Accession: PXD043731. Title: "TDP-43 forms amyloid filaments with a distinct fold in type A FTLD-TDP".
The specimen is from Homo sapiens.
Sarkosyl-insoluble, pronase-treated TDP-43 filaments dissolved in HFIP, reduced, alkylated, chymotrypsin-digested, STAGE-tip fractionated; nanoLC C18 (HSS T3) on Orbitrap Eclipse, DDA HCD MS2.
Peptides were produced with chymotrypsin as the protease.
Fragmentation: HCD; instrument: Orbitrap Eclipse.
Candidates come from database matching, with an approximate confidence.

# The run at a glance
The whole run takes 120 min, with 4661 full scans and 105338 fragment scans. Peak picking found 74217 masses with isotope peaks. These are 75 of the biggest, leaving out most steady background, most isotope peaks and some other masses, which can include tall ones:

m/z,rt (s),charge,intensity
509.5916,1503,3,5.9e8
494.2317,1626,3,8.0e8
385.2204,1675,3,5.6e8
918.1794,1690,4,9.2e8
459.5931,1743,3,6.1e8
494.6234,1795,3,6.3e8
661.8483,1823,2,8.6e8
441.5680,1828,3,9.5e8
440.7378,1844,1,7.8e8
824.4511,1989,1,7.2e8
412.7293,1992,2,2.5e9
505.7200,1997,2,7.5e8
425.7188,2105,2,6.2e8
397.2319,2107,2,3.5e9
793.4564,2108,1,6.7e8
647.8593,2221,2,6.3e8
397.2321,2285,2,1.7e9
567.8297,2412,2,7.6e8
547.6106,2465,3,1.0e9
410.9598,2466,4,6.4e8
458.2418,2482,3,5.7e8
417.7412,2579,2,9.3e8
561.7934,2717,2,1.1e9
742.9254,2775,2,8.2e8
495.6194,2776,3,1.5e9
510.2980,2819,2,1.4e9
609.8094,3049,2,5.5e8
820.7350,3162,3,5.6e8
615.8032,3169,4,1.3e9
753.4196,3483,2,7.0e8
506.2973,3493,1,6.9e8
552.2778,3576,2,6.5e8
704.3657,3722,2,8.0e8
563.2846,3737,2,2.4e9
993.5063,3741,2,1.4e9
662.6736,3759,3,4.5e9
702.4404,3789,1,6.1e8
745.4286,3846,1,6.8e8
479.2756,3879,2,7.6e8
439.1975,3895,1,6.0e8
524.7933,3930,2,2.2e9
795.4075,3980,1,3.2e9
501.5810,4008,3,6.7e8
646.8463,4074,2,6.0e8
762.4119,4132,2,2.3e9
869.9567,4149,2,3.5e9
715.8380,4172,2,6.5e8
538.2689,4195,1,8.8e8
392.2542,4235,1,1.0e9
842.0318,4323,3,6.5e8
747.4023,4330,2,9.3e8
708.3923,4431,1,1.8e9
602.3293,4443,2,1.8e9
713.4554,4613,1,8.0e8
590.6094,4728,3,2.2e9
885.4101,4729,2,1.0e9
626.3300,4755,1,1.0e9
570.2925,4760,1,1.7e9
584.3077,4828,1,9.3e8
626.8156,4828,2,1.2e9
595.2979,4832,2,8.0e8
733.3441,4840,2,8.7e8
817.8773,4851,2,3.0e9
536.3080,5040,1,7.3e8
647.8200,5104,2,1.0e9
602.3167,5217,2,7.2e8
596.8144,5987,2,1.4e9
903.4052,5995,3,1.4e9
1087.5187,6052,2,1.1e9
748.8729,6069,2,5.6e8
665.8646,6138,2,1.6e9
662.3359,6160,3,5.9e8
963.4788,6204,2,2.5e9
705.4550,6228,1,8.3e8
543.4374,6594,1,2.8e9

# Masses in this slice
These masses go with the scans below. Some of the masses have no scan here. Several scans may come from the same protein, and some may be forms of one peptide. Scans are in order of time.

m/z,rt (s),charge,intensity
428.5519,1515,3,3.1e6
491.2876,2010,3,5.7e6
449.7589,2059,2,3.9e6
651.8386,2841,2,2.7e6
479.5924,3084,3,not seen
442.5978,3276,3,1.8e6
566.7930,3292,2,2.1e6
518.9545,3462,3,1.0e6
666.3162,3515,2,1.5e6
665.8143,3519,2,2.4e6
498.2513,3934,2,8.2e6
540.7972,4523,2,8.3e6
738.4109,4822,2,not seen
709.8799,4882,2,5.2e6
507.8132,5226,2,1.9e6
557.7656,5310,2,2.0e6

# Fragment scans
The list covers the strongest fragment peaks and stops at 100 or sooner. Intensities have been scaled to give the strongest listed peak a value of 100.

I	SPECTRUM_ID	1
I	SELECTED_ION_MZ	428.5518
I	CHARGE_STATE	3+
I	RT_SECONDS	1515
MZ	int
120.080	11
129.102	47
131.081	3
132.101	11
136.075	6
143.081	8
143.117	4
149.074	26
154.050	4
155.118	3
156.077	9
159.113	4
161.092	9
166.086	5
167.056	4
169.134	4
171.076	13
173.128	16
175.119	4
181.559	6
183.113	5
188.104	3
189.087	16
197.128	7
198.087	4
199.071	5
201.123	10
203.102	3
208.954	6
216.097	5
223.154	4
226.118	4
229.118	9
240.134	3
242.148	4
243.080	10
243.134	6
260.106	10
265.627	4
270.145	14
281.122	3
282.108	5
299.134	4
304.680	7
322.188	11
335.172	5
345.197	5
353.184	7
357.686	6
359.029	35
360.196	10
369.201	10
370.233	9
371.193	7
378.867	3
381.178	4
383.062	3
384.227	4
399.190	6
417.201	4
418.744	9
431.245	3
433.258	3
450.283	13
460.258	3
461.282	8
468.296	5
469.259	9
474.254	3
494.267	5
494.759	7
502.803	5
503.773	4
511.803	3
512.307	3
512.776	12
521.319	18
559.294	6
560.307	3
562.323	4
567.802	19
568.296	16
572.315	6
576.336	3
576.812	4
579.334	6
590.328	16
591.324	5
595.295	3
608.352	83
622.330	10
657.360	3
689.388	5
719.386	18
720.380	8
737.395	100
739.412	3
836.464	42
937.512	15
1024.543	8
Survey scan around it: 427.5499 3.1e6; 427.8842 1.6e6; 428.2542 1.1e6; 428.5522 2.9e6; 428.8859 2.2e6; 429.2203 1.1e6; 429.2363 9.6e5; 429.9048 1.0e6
Interpreted peaks: {"166.086": "y1 +F", "322.188": "y2 +R", "450.283": "y3 +K", "521.319": "y4 +A", "608.352": "y5 +S", "304.680": "y5²⁺", "737.395": "y6 +E", "369.201": "y6²⁺", "836.464": "y7 +V", "937.512": "y8 +T", "469.259": "y8²⁺", "1024.543": "y9 +S", "512.776": "y9²⁺", "260.106": "b2 +MQ", "433.258": "y3-NH3", "591.324": "y5-NH3", "719.386": "y6-H2O", "360.196": "y6-H2O²⁺", "460.258": "y8-H2O²⁺", "503.773": "y9-H2O²⁺", "567.802": "y10-H2O²⁺", "568.296": "y10-NH3²⁺", "243.080": "b2-NH3", "161.092": "int(ST-CO)", "171.076": "int(ST-H2O)", "173.128": "int(TV-CO)", "183.113": "int(TV-H2O)", "188.104": "int(QS-CO)", "189.087": "int(ST)", "198.087": "int(QS-H2O)", "201.123": "int(TV)", "216.097": "int(QS)", "229.118": "int(VE)", "417.201": "int(STVE)", "120.080": "imm. F"}
Candidates:
1) MQSTVESAKRF	0.99
Protein: C-1-tetrahydrofolate synthase, cytoplasmic (MTHFD1, P11586)

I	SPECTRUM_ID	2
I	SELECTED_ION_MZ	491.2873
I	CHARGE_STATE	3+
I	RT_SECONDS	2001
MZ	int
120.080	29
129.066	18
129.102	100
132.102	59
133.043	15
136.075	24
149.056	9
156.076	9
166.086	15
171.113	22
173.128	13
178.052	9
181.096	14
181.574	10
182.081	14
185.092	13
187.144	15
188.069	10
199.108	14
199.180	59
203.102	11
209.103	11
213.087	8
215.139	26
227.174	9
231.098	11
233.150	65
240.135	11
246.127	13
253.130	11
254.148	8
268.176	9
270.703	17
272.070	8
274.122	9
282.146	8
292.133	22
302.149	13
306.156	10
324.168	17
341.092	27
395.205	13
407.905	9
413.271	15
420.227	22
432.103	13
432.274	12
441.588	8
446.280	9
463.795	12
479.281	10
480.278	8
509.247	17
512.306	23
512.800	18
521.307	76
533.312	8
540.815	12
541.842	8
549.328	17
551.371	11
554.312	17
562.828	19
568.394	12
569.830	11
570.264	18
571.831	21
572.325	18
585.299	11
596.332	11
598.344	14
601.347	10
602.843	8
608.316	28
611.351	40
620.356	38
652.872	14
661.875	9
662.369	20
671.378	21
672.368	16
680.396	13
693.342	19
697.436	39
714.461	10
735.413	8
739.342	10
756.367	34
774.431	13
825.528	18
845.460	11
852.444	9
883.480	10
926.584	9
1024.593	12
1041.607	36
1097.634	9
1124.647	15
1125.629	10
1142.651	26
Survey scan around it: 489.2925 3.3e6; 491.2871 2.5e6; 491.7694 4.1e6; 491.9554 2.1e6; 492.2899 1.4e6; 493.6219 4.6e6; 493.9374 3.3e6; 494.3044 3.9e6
Interpreted peaks: {"132.102": "y1 +L", "233.150": "y2 +T", "672.368": "y12²⁺", "568.394": "b5", "697.436": "b6 +E", "825.528": "b7 +K", "413.271": "b7²⁺", "926.584": "b8 +T", "463.795": "b8²⁺", "1041.607": "b9 +D", "521.307": "b9²⁺", "569.830": "b10²⁺ +P", "620.356": "b11²⁺ +T", "215.139": "y2-H2O", "268.176": "b2-NH3", "551.371": "b5-NH3", "1024.593": "b9-NH3", "512.306": "b9-H2O²⁺", "512.800": "b9-NH3²⁺", "611.351": "b11-H2O²⁺", "661.875": "b12-H2O²⁺", "662.369": "b12-NH3²⁺"}
Candidates:
1) KRLGIEKTDPTTL	0.99
Protein: C-1-tetrahydrofolate synthase, cytoplasmic (MTHFD1, P11586)

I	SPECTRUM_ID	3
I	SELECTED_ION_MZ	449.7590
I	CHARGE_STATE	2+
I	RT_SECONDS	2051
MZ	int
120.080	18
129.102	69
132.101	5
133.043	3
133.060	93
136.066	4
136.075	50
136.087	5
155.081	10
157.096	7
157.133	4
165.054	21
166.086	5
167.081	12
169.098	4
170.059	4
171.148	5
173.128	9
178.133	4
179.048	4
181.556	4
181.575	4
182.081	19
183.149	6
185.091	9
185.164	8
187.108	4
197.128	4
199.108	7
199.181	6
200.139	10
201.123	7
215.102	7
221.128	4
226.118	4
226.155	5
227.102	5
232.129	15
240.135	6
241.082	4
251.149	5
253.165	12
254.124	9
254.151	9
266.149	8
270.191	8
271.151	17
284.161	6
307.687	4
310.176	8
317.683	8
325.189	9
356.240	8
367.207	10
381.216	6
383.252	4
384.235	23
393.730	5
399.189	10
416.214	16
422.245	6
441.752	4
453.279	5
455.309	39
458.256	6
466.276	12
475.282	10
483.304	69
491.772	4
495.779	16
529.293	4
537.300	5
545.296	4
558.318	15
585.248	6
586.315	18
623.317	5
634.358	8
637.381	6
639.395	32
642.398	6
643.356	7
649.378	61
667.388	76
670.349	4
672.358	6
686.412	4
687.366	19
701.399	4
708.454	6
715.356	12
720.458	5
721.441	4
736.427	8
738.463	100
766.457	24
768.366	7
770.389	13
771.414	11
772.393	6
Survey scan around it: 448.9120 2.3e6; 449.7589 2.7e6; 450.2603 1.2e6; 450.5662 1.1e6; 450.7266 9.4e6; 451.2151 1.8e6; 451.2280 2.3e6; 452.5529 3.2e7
Interpreted peaks: {"133.060": "y1 +N", "232.129": "y2 +V", "416.214": "y4 +PS", "271.151": "b2 +NR", "384.235": "b3 +L", "483.304": "b4 +V", "667.388": "b6 +PS", "766.457": "b7 +V", "215.102": "y2-NH3", "399.189": "y4-NH3", "254.124": "b2-NH3", "367.207": "b3-NH3", "466.276": "b4-NH3", "649.378": "b6-H2O", "325.189": "b6-H2O²⁺", "356.240": "a3", "455.309": "a4", "639.395": "a6", "738.463": "a7", "266.149": "int(VPS-H2O)", "284.161": "int(VPS)"}
Candidates:
1) NRLVPSVN	0.99
Protein: C-1-tetrahydrofolate synthase, cytoplasmic (MTHFD1, P11586)

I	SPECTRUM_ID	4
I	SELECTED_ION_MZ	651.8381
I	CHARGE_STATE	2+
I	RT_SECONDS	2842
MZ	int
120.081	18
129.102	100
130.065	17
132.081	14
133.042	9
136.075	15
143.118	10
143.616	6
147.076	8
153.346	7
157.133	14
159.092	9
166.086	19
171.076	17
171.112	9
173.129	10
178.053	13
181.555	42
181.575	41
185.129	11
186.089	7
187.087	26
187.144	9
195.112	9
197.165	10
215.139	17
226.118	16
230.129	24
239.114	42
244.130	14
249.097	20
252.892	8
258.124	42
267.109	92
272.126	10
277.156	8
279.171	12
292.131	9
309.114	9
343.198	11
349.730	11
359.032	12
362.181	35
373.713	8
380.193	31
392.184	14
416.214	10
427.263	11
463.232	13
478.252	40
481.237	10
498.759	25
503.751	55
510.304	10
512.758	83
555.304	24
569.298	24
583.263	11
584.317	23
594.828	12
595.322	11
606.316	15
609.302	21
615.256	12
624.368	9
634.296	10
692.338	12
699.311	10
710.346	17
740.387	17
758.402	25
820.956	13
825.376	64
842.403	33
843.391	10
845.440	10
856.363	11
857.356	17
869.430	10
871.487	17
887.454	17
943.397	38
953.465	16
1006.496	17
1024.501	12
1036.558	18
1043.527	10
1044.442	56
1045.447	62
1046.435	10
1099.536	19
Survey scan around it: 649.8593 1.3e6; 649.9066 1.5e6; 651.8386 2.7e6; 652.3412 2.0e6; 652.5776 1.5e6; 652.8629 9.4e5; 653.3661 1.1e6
Interpreted peaks: {"166.086": "y1 +F", "279.171": "y2 +L", "1036.558": "y9", "267.109": "b2 +HE", "380.193": "b3 +L", "481.237": "b4 +T", "609.302": "b5 +Q", "710.346": "b6 +T", "825.376": "b7 +D", "953.465": "b8 +K", "1024.501": "b9 +A", "512.758": "b9²⁺", "569.298": "b10²⁺ +L", "249.097": "b2-H2O", "362.181": "b3-H2O", "463.232": "b4-H2O", "692.338": "b6-H2O", "1006.496": "b9-H2O", "503.751": "b9-H2O²⁺", "239.114": "a2", "343.198": "int(LTQ)", "416.214": "int(TDKA)", "120.081": "imm. F"}
Candidates:
1) HELTQTDKALF	0.99
Protein: C-1-tetrahydrofolate synthase, cytoplasmic (MTHFD1, P11586)

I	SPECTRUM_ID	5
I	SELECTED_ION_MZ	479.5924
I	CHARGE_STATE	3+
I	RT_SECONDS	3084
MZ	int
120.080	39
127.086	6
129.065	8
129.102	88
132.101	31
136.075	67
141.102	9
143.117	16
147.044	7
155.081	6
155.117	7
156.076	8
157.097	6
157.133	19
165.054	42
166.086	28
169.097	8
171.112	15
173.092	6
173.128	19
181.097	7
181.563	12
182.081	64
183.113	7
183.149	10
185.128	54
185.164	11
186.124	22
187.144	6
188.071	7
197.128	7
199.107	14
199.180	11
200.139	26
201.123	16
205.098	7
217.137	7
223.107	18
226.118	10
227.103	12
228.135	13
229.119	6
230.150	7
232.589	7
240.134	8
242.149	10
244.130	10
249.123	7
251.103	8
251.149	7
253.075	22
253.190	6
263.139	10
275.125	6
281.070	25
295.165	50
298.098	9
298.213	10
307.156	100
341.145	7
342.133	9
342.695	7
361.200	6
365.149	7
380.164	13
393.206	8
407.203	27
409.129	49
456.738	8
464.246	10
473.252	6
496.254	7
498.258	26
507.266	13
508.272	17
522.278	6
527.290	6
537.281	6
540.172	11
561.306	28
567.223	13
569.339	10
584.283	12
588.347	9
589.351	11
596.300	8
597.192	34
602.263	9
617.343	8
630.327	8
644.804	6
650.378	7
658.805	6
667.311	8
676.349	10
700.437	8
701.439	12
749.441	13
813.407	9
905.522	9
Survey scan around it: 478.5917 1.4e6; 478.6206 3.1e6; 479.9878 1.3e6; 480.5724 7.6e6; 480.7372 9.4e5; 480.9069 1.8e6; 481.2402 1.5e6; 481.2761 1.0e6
Interpreted peaks: no ion series assigned
Candidates: no confident match

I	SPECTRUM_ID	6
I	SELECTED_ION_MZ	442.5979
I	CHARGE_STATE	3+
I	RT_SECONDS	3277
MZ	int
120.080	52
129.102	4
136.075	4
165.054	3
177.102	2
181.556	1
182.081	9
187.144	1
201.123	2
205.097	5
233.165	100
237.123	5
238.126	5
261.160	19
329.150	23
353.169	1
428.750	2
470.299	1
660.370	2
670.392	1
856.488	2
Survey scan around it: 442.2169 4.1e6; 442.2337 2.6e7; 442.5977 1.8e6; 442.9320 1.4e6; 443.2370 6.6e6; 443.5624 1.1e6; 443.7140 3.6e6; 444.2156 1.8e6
Interpreted peaks: {"660.370": "y5", "856.488": "y7 +PV", "428.750": "y7²⁺", "470.299": "b4", "201.123": "a2"}
Candidates:
1) DLKLPVEDKIR	0.60
Protein: C-1-tetrahydrofolate synthase, cytoplasmic (MTHFD1, P11586), if the peptide is right

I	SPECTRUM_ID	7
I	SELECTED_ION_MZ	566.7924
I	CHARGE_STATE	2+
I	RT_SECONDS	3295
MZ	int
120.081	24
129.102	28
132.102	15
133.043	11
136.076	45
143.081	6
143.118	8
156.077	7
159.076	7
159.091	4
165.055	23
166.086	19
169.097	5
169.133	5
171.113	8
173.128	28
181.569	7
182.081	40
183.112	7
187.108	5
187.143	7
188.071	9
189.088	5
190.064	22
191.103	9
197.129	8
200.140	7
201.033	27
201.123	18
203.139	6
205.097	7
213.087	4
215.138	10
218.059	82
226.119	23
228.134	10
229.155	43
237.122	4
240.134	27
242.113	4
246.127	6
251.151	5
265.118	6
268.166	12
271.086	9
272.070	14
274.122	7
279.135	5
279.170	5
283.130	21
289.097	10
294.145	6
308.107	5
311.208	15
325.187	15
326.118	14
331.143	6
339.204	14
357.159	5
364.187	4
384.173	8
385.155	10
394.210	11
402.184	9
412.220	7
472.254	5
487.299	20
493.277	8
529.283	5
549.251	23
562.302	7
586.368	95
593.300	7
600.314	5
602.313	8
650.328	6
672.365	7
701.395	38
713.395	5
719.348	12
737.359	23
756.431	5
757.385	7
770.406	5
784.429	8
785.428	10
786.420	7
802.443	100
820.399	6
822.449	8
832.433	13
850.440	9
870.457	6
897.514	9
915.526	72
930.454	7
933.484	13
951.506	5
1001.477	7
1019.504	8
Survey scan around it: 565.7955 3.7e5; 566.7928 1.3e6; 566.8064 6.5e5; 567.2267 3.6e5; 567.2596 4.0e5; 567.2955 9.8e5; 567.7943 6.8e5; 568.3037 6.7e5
Interpreted peaks: {"132.102": "y1 +L", "203.139": "y2 +A", "487.299": "y4 +RQ", "586.368": "y5 +V", "701.395": "y6 +D", "802.443": "y7 +T", "915.526": "y8 +L", "218.059": "b2 +GC[Carbamidomethyl]", "331.143": "b3 +L", "930.454": "b8", "1001.477": "b9 +A", "784.429": "y7-H2O", "897.514": "y8-H2O", "529.283": "y9-H2O²⁺", "190.064": "a2", "472.254": "int(TDVR)", "133.043": "imm. C(cam)"}
Candidates:
1) GC[Carbamidomethyl]LTDVRQAL	0.99
Protein: Vacuolar protein sorting-associated protein 51 homolog (VPS51, Q9UID3)

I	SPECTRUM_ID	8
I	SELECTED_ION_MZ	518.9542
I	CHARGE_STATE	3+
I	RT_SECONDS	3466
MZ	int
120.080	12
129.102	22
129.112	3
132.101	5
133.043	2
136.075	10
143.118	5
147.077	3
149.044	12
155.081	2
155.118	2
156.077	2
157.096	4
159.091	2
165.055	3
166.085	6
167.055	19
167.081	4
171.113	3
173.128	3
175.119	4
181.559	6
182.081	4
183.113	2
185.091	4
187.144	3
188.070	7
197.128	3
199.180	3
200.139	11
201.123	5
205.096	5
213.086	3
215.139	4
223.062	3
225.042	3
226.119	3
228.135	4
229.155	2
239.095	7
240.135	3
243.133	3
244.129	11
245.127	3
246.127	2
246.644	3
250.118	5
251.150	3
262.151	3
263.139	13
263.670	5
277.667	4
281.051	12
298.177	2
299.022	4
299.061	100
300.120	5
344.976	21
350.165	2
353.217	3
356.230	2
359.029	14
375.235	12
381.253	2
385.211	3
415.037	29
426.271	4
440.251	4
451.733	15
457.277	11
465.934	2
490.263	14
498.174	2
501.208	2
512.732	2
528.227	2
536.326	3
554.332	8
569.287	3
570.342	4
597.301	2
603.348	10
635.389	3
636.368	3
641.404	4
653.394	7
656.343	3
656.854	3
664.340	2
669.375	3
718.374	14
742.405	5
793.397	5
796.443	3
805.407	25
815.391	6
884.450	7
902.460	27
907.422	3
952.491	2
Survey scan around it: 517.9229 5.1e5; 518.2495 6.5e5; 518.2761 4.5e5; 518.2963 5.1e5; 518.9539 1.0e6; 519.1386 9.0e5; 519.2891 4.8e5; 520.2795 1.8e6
Interpreted peaks: {"175.119": "y1 +R", "262.151": "y2 +S", "375.235": "y3 +I", "490.263": "y4 +D", "603.348": "y5 +I", "718.374": "y6 +D", "805.407": "y7 +S", "902.460": "y8 +P", "451.733": "y8²⁺", "228.135": "b2 +NL", "356.230": "b3 +K", "457.277": "b4 +T", "554.332": "b5 +P", "277.667": "b5²⁺", "653.394": "b6 +V", "245.127": "y2-NH3", "884.450": "y8-H2O", "440.251": "b4-NH3", "536.326": "b5-H2O", "635.389": "b6-H2O", "636.368": "b6-NH3", "200.139": "a2", "298.177": "int(TPV)", "300.120": "int(PSD)", "426.271": "int(KTPV)", "528.227": "int(PSDID)", "129.112": "imm. R"}
Candidates:
1) NLKTPVPSDIDISR	0.99
Protein: C-1-tetrahydrofolate synthase, cytoplasmic (MTHFD1, P11586)

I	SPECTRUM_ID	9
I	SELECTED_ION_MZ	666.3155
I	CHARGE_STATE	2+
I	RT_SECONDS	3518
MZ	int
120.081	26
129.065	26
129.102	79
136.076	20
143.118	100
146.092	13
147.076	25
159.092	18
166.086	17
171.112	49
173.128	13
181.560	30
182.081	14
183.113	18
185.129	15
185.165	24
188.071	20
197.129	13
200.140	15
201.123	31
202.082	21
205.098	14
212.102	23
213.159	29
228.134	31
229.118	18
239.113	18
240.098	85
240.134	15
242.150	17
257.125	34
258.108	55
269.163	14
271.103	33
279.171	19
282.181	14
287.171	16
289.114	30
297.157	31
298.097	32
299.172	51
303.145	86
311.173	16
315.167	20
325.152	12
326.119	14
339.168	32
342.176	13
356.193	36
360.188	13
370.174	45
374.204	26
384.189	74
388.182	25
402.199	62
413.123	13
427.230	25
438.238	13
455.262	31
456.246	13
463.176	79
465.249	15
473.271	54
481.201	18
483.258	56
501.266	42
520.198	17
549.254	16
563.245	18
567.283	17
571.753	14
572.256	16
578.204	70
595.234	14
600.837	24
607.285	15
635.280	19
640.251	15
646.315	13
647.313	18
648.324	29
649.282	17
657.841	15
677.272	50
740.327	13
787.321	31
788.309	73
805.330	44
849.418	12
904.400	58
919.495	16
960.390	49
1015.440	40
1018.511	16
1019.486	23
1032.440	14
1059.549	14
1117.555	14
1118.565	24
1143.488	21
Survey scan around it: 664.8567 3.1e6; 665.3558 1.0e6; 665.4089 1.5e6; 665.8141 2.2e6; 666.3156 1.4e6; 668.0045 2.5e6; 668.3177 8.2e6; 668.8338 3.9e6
Interpreted peaks: {"166.086": "y1 +F", "303.145": "y2 +H", "463.176": "y3 +C[Carbamidomethyl]", "578.204": "y4 +D", "677.272": "y5 +V", "805.330": "y6 +Q", "904.400": "y7 +V", "171.112": "b2 +GL", "299.172": "b3 +Q", "427.230": "b4 +Q", "787.321": "y6-H2O", "788.309": "y6-NH3", "1015.440": "y8-NH3", "1143.488": "y9-NH3", "571.753": "y9-H2O²⁺", "143.118": "a2", "356.193": "int(QQV)", "413.123": "int(DC[Carbamidomethyl]H)", "455.262": "int(QVQV)", "120.081": "imm. F", "572.256": "y9-H2O²⁺ isotope"}
Candidates:
1) GLQQVQVDC[Carbamidomethyl]HF selected as M+1	0.99
Protein: Vacuolar protein sorting-associated protein 51 homolog (VPS51, Q9UID3)

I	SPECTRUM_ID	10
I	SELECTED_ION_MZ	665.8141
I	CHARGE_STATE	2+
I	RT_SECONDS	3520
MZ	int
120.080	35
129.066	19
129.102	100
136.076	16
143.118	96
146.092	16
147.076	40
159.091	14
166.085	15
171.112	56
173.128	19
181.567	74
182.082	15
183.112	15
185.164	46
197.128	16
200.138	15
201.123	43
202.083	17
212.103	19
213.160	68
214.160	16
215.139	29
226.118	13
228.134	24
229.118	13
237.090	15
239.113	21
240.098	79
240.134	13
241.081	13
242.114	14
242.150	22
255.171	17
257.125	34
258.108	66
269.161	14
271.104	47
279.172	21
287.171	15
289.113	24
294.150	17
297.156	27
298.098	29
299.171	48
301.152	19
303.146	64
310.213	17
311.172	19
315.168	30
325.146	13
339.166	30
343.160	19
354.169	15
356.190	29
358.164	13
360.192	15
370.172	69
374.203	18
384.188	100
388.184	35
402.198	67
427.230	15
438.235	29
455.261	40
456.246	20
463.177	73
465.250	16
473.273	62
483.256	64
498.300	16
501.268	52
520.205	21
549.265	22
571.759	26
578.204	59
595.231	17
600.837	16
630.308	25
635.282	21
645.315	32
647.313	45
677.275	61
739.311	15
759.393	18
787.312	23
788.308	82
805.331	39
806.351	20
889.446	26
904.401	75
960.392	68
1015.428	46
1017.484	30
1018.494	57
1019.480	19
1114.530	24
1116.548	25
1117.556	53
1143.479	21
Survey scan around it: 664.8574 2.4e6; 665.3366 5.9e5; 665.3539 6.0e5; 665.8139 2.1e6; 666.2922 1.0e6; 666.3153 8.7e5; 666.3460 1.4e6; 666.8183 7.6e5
Interpreted peaks: {"166.085": "y1 +F", "303.146": "y2 +H", "463.177": "y3 +C[Carbamidomethyl]", "578.204": "y4 +D", "677.275": "y5 +V", "805.331": "y6 +Q", "904.401": "y7 +V", "171.112": "b2 +GL", "299.171": "b3 +Q", "427.230": "b4 +Q", "787.312": "y6-H2O", "788.308": "y6-NH3", "1015.428": "y8-NH3", "1143.479": "y9-NH3", "571.759": "y9-H2O²⁺", "143.118": "a2", "343.160": "int(QVD)", "455.261": "int(QVQV)", "120.080": "imm. F"}
Candidates:
1) GLQQVQVDC[Carbamidomethyl]HF	0.99
Protein: Vacuolar protein sorting-associated protein 51 homolog (VPS51, Q9UID3)

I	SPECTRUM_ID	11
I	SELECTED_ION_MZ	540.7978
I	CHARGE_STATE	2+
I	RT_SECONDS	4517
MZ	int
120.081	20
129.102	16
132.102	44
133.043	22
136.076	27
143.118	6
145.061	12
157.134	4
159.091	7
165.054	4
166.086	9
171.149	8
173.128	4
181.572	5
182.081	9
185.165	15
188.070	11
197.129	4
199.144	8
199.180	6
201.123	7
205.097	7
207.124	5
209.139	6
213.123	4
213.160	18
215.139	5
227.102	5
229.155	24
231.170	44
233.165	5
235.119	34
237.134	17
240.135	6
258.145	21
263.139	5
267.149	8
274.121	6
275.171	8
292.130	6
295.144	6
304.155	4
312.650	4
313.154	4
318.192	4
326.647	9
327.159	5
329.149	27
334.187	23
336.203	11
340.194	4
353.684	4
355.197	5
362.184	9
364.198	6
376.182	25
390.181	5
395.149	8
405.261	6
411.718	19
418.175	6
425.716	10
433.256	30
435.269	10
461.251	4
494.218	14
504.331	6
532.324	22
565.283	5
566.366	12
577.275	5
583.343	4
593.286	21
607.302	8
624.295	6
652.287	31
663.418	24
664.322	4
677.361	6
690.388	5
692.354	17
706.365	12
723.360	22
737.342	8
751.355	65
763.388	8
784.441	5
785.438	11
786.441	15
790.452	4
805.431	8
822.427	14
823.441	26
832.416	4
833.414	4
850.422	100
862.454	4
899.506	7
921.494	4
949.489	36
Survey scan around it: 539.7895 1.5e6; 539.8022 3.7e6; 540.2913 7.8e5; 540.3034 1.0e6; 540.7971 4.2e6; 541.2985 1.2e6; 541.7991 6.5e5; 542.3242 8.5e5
Interpreted peaks: {"132.102": "y1 +L", "231.170": "y2 +V", "566.366": "y5 +HVV", "663.418": "y6 +P", "823.441": "y7 +C[Carbamidomethyl]", "145.061": "b2 +SG", "258.145": "b3 +L", "418.175": "b4 +C[Carbamidomethyl]", "652.287": "b6 +PH", "326.647": "b6²⁺", "751.355": "b7 +V", "376.182": "b7²⁺", "850.422": "b8 +V", "425.716": "b8²⁺", "949.489": "b9 +V", "213.160": "y2-H2O", "240.135": "b3-H2O", "832.416": "b8-H2O", "390.181": "a4", "624.295": "a6", "723.360": "a7", "822.427": "a8", "921.494": "a9", "334.187": "int(PHV)", "336.203": "int(HVV)", "395.149": "int(C[Carbamidomethyl]PH)", "433.256": "int(PHVV)", "435.269": "int(HVVV)", "494.218": "int(C[Carbamidomethyl]PHV)", "532.324": "int(PHVVV)", "133.043": "imm. C(cam)", "833.414": "b8-H2O isotope"}
Candidates:
1) SGLC[Carbamidomethyl]PHVVVL	0.99
Protein: C-1-tetrahydrofolate synthase, cytoplasmic (MTHFD1, P11586)

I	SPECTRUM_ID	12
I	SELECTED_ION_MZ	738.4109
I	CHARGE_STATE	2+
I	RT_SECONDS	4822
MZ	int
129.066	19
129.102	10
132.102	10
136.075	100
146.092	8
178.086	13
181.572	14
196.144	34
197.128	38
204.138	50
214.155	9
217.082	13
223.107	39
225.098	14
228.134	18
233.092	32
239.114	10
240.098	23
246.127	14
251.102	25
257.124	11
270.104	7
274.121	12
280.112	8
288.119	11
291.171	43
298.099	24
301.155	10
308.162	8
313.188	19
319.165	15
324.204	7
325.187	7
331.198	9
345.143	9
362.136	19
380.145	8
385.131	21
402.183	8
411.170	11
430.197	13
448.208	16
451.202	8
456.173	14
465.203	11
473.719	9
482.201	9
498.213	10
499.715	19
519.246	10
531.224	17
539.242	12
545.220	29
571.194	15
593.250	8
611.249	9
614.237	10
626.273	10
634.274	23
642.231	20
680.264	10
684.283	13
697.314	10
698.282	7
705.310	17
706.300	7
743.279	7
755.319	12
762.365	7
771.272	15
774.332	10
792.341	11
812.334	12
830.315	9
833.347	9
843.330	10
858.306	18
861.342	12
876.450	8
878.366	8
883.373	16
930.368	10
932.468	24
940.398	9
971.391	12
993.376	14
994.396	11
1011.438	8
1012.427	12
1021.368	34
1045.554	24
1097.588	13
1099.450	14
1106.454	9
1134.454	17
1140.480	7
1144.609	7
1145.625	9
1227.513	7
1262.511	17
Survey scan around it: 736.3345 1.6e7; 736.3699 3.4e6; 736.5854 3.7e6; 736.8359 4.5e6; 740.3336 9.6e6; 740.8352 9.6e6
Interpreted peaks: {"132.102": "y1 +L", "331.198": "y3 +QA", "762.365": "b8", "932.468": "b10 +IG", "1045.554": "b11 +L", "1144.609": "b12 +V", "313.188": "y3-H2O"}
Candidates:
1) GEGKSTTTIGLVQAL selected as M+1	0.60
Protein: C-1-tetrahydrofolate synthase, cytoplasmic (MTHFD1, P11586), if the peptide is right

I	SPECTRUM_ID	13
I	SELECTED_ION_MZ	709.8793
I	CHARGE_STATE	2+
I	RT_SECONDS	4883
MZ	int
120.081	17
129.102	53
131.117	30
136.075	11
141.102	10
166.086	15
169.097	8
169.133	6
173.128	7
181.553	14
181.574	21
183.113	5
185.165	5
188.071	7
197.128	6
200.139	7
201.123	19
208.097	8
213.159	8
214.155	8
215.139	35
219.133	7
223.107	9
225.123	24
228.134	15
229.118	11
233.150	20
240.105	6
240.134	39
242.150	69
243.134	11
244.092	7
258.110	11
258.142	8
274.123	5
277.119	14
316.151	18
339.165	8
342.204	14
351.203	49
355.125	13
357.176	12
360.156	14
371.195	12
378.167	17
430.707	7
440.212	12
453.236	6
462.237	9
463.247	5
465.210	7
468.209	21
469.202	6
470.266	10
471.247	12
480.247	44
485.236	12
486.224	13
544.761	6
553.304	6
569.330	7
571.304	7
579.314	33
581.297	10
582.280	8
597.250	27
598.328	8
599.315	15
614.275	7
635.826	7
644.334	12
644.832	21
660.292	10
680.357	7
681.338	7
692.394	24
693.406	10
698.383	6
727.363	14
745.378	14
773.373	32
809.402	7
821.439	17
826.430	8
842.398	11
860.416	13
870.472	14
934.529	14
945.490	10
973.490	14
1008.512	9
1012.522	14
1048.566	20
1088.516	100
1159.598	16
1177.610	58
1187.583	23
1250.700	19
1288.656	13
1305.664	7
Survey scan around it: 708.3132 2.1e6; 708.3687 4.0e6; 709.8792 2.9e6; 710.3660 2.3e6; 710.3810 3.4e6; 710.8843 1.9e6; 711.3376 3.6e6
Interpreted peaks: {"166.086": "y1 +F", "223.107": "y2 +G", "351.203": "y3 +K", "480.247": "y4 +E", "579.314": "y5 +V", "692.394": "y6 +L", "821.439": "y7 +E", "934.529": "y8 +L", "1048.566": "y9 +N", "1177.610": "y10 +E", "1305.664": "y11 +Q", "242.150": "b2 +IQ", "371.195": "b3 +E", "485.236": "b4 +N", "598.328": "b5 +L", "727.363": "b6 +E", "462.237": "y4-H2O", "1159.598": "y10-H2O", "1288.656": "y11-NH3", "644.334": "y11-H2O²⁺", "644.832": "y11-NH3²⁺", "225.123": "b2-NH3", "468.209": "b4-NH3", "581.297": "b5-NH3", "214.155": "a2", "339.165": "int(ENL-H2O)", "342.204": "int(ELV)", "357.176": "int(ENL)", "471.247": "int(ELVE)", "120.081": "imm. F"}
Candidates:
1) IQENLELVEKGF	0.99
Protein: C-1-tetrahydrofolate synthase, cytoplasmic (MTHFD1, P11586)

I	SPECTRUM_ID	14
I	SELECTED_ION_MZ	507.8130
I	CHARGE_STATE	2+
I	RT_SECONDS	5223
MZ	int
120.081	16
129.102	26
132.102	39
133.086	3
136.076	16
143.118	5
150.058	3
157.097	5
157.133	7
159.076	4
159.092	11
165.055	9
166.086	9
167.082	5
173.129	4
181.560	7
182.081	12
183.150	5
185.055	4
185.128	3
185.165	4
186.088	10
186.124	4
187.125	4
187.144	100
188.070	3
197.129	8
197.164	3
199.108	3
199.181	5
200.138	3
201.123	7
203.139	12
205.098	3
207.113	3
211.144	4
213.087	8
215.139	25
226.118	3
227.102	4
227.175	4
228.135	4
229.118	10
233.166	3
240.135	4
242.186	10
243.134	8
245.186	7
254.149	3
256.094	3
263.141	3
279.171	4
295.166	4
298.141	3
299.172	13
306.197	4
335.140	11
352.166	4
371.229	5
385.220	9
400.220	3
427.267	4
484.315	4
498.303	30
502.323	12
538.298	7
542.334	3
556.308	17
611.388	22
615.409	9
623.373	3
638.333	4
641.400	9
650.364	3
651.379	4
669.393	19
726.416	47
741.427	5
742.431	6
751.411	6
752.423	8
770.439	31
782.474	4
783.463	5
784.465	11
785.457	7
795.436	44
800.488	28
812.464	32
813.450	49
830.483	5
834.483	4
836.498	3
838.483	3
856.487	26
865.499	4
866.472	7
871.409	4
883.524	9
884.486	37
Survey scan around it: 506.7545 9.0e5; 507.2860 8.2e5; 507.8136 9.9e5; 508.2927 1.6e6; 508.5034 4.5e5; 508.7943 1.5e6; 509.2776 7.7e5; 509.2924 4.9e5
Interpreted peaks: {"132.102": "y1 +L", "245.186": "y2 +L", "502.323": "y4 +KE", "615.409": "y5 +L", "800.488": "y7 +GQ", "215.139": "b2 +TL", "400.220": "b4 +GQ", "641.400": "b6 +LK", "770.439": "b7 +E", "883.524": "b8 +L", "227.175": "y2-H2O", "484.315": "y4-H2O", "782.474": "y7-H2O", "783.463": "y7-NH3", "197.129": "b2-H2O", "254.149": "b3-H2O", "752.423": "b7-H2O", "187.144": "a2", "299.172": "int(LGQ)", "371.229": "int(LKE)", "427.267": "int(GQLK)"}
Candidates:
1) TLGQLKELL	0.85
2) TIQGLKELL	0.10
Protein: Apoptotic chromatin condensation inducer in the nucleus (ACIN1, Q9UKV3)

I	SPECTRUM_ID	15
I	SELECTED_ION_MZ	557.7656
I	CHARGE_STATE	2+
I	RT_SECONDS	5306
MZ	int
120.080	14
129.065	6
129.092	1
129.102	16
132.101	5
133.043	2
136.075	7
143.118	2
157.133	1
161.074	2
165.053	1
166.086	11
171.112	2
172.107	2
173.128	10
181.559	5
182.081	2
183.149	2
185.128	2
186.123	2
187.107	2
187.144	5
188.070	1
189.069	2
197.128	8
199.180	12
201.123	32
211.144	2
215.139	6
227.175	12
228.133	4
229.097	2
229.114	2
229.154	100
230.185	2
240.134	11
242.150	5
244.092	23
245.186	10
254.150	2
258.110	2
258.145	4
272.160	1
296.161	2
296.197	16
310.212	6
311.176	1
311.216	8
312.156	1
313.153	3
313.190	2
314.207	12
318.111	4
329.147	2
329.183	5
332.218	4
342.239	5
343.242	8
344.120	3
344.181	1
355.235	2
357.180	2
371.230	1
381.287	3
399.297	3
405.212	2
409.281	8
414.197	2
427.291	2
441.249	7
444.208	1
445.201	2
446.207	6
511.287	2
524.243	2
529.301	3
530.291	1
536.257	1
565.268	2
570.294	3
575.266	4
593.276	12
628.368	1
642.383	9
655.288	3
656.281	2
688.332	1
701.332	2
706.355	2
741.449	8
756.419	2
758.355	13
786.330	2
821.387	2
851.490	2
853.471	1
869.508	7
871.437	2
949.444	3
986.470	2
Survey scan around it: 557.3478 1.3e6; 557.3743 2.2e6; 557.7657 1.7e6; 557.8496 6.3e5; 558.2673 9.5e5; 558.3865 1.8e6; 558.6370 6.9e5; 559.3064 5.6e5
Interpreted peaks: {"166.086": "y1 +F", "313.153": "y2 +F", "441.249": "y3 +K", "570.294": "y4 +E", "701.332": "y5 +M", "758.355": "y6 +G", "871.437": "y7 +I", "986.470": "y8 +D", "129.065": "b2 +GA", "244.092": "b3 +D", "357.180": "b4 +I", "414.197": "b5 +G", "949.444": "b9", "329.183": "a4", "120.080": "imm. F"}
Candidates:
1) GADIGMEKFF	0.99
Protein: C-1-tetrahydrofolate synthase, cytoplasmic (MTHFD1, P11586) (or a close relative)

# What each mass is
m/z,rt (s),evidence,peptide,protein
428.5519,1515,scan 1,MQSTVESAKRF,MTHFD1
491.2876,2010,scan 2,KRLGIEKTDPTTL,MTHFD1
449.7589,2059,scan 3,NRLVPSVN,MTHFD1
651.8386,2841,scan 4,HELTQTDKALF,MTHFD1
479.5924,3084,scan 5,unknown,-
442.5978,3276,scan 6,DLKLPVEDKIR (uncertain),"MTHFD1, if the peptide is right"
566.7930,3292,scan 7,GC[Carbamidomethyl]LTDVRQAL,VPS51
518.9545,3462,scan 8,NLKTPVPSDIDISR,MTHFD1
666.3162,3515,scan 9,GLQQVQVDC[Carbamidomethyl]HF selected as M+1,VPS51
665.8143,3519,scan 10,GLQQVQVDC[Carbamidomethyl]HF,VPS51
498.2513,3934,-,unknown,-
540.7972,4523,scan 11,SGLC[Carbamidomethyl]PHVVVL,MTHFD1
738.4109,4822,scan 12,GEGKSTTTIGLVQAL selected as M+1 (uncertain),"MTHFD1, if the peptide is right"
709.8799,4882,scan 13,IQENLELVEKGF,MTHFD1
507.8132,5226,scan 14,TLGQLKELL,ACIN1
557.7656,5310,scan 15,GADIGMEKFF,MTHFD1 (or a close relative)

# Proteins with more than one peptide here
- Scans 1, 2, 3, 4, 8, 11, 13 and 15: 8 peptides of C-1-tetrahydrofolate synthase, cytoplasmic (MTHFD1, P11586). These scans cover residues 284-294, 311-324, 466-484, 498-510, 672-681, 688-697 and 724-735 of its 935 residues. 1 of the peptides could also come from a close relative. Scans 6 and 12 may belong here too.
- Scans 7, 9 and 10: 2 peptides of Vacuolar protein sorting-associated protein 51 homolog (VPS51, Q9UID3). These scans cover residues 420-429 and 724-734 of its 782 residues.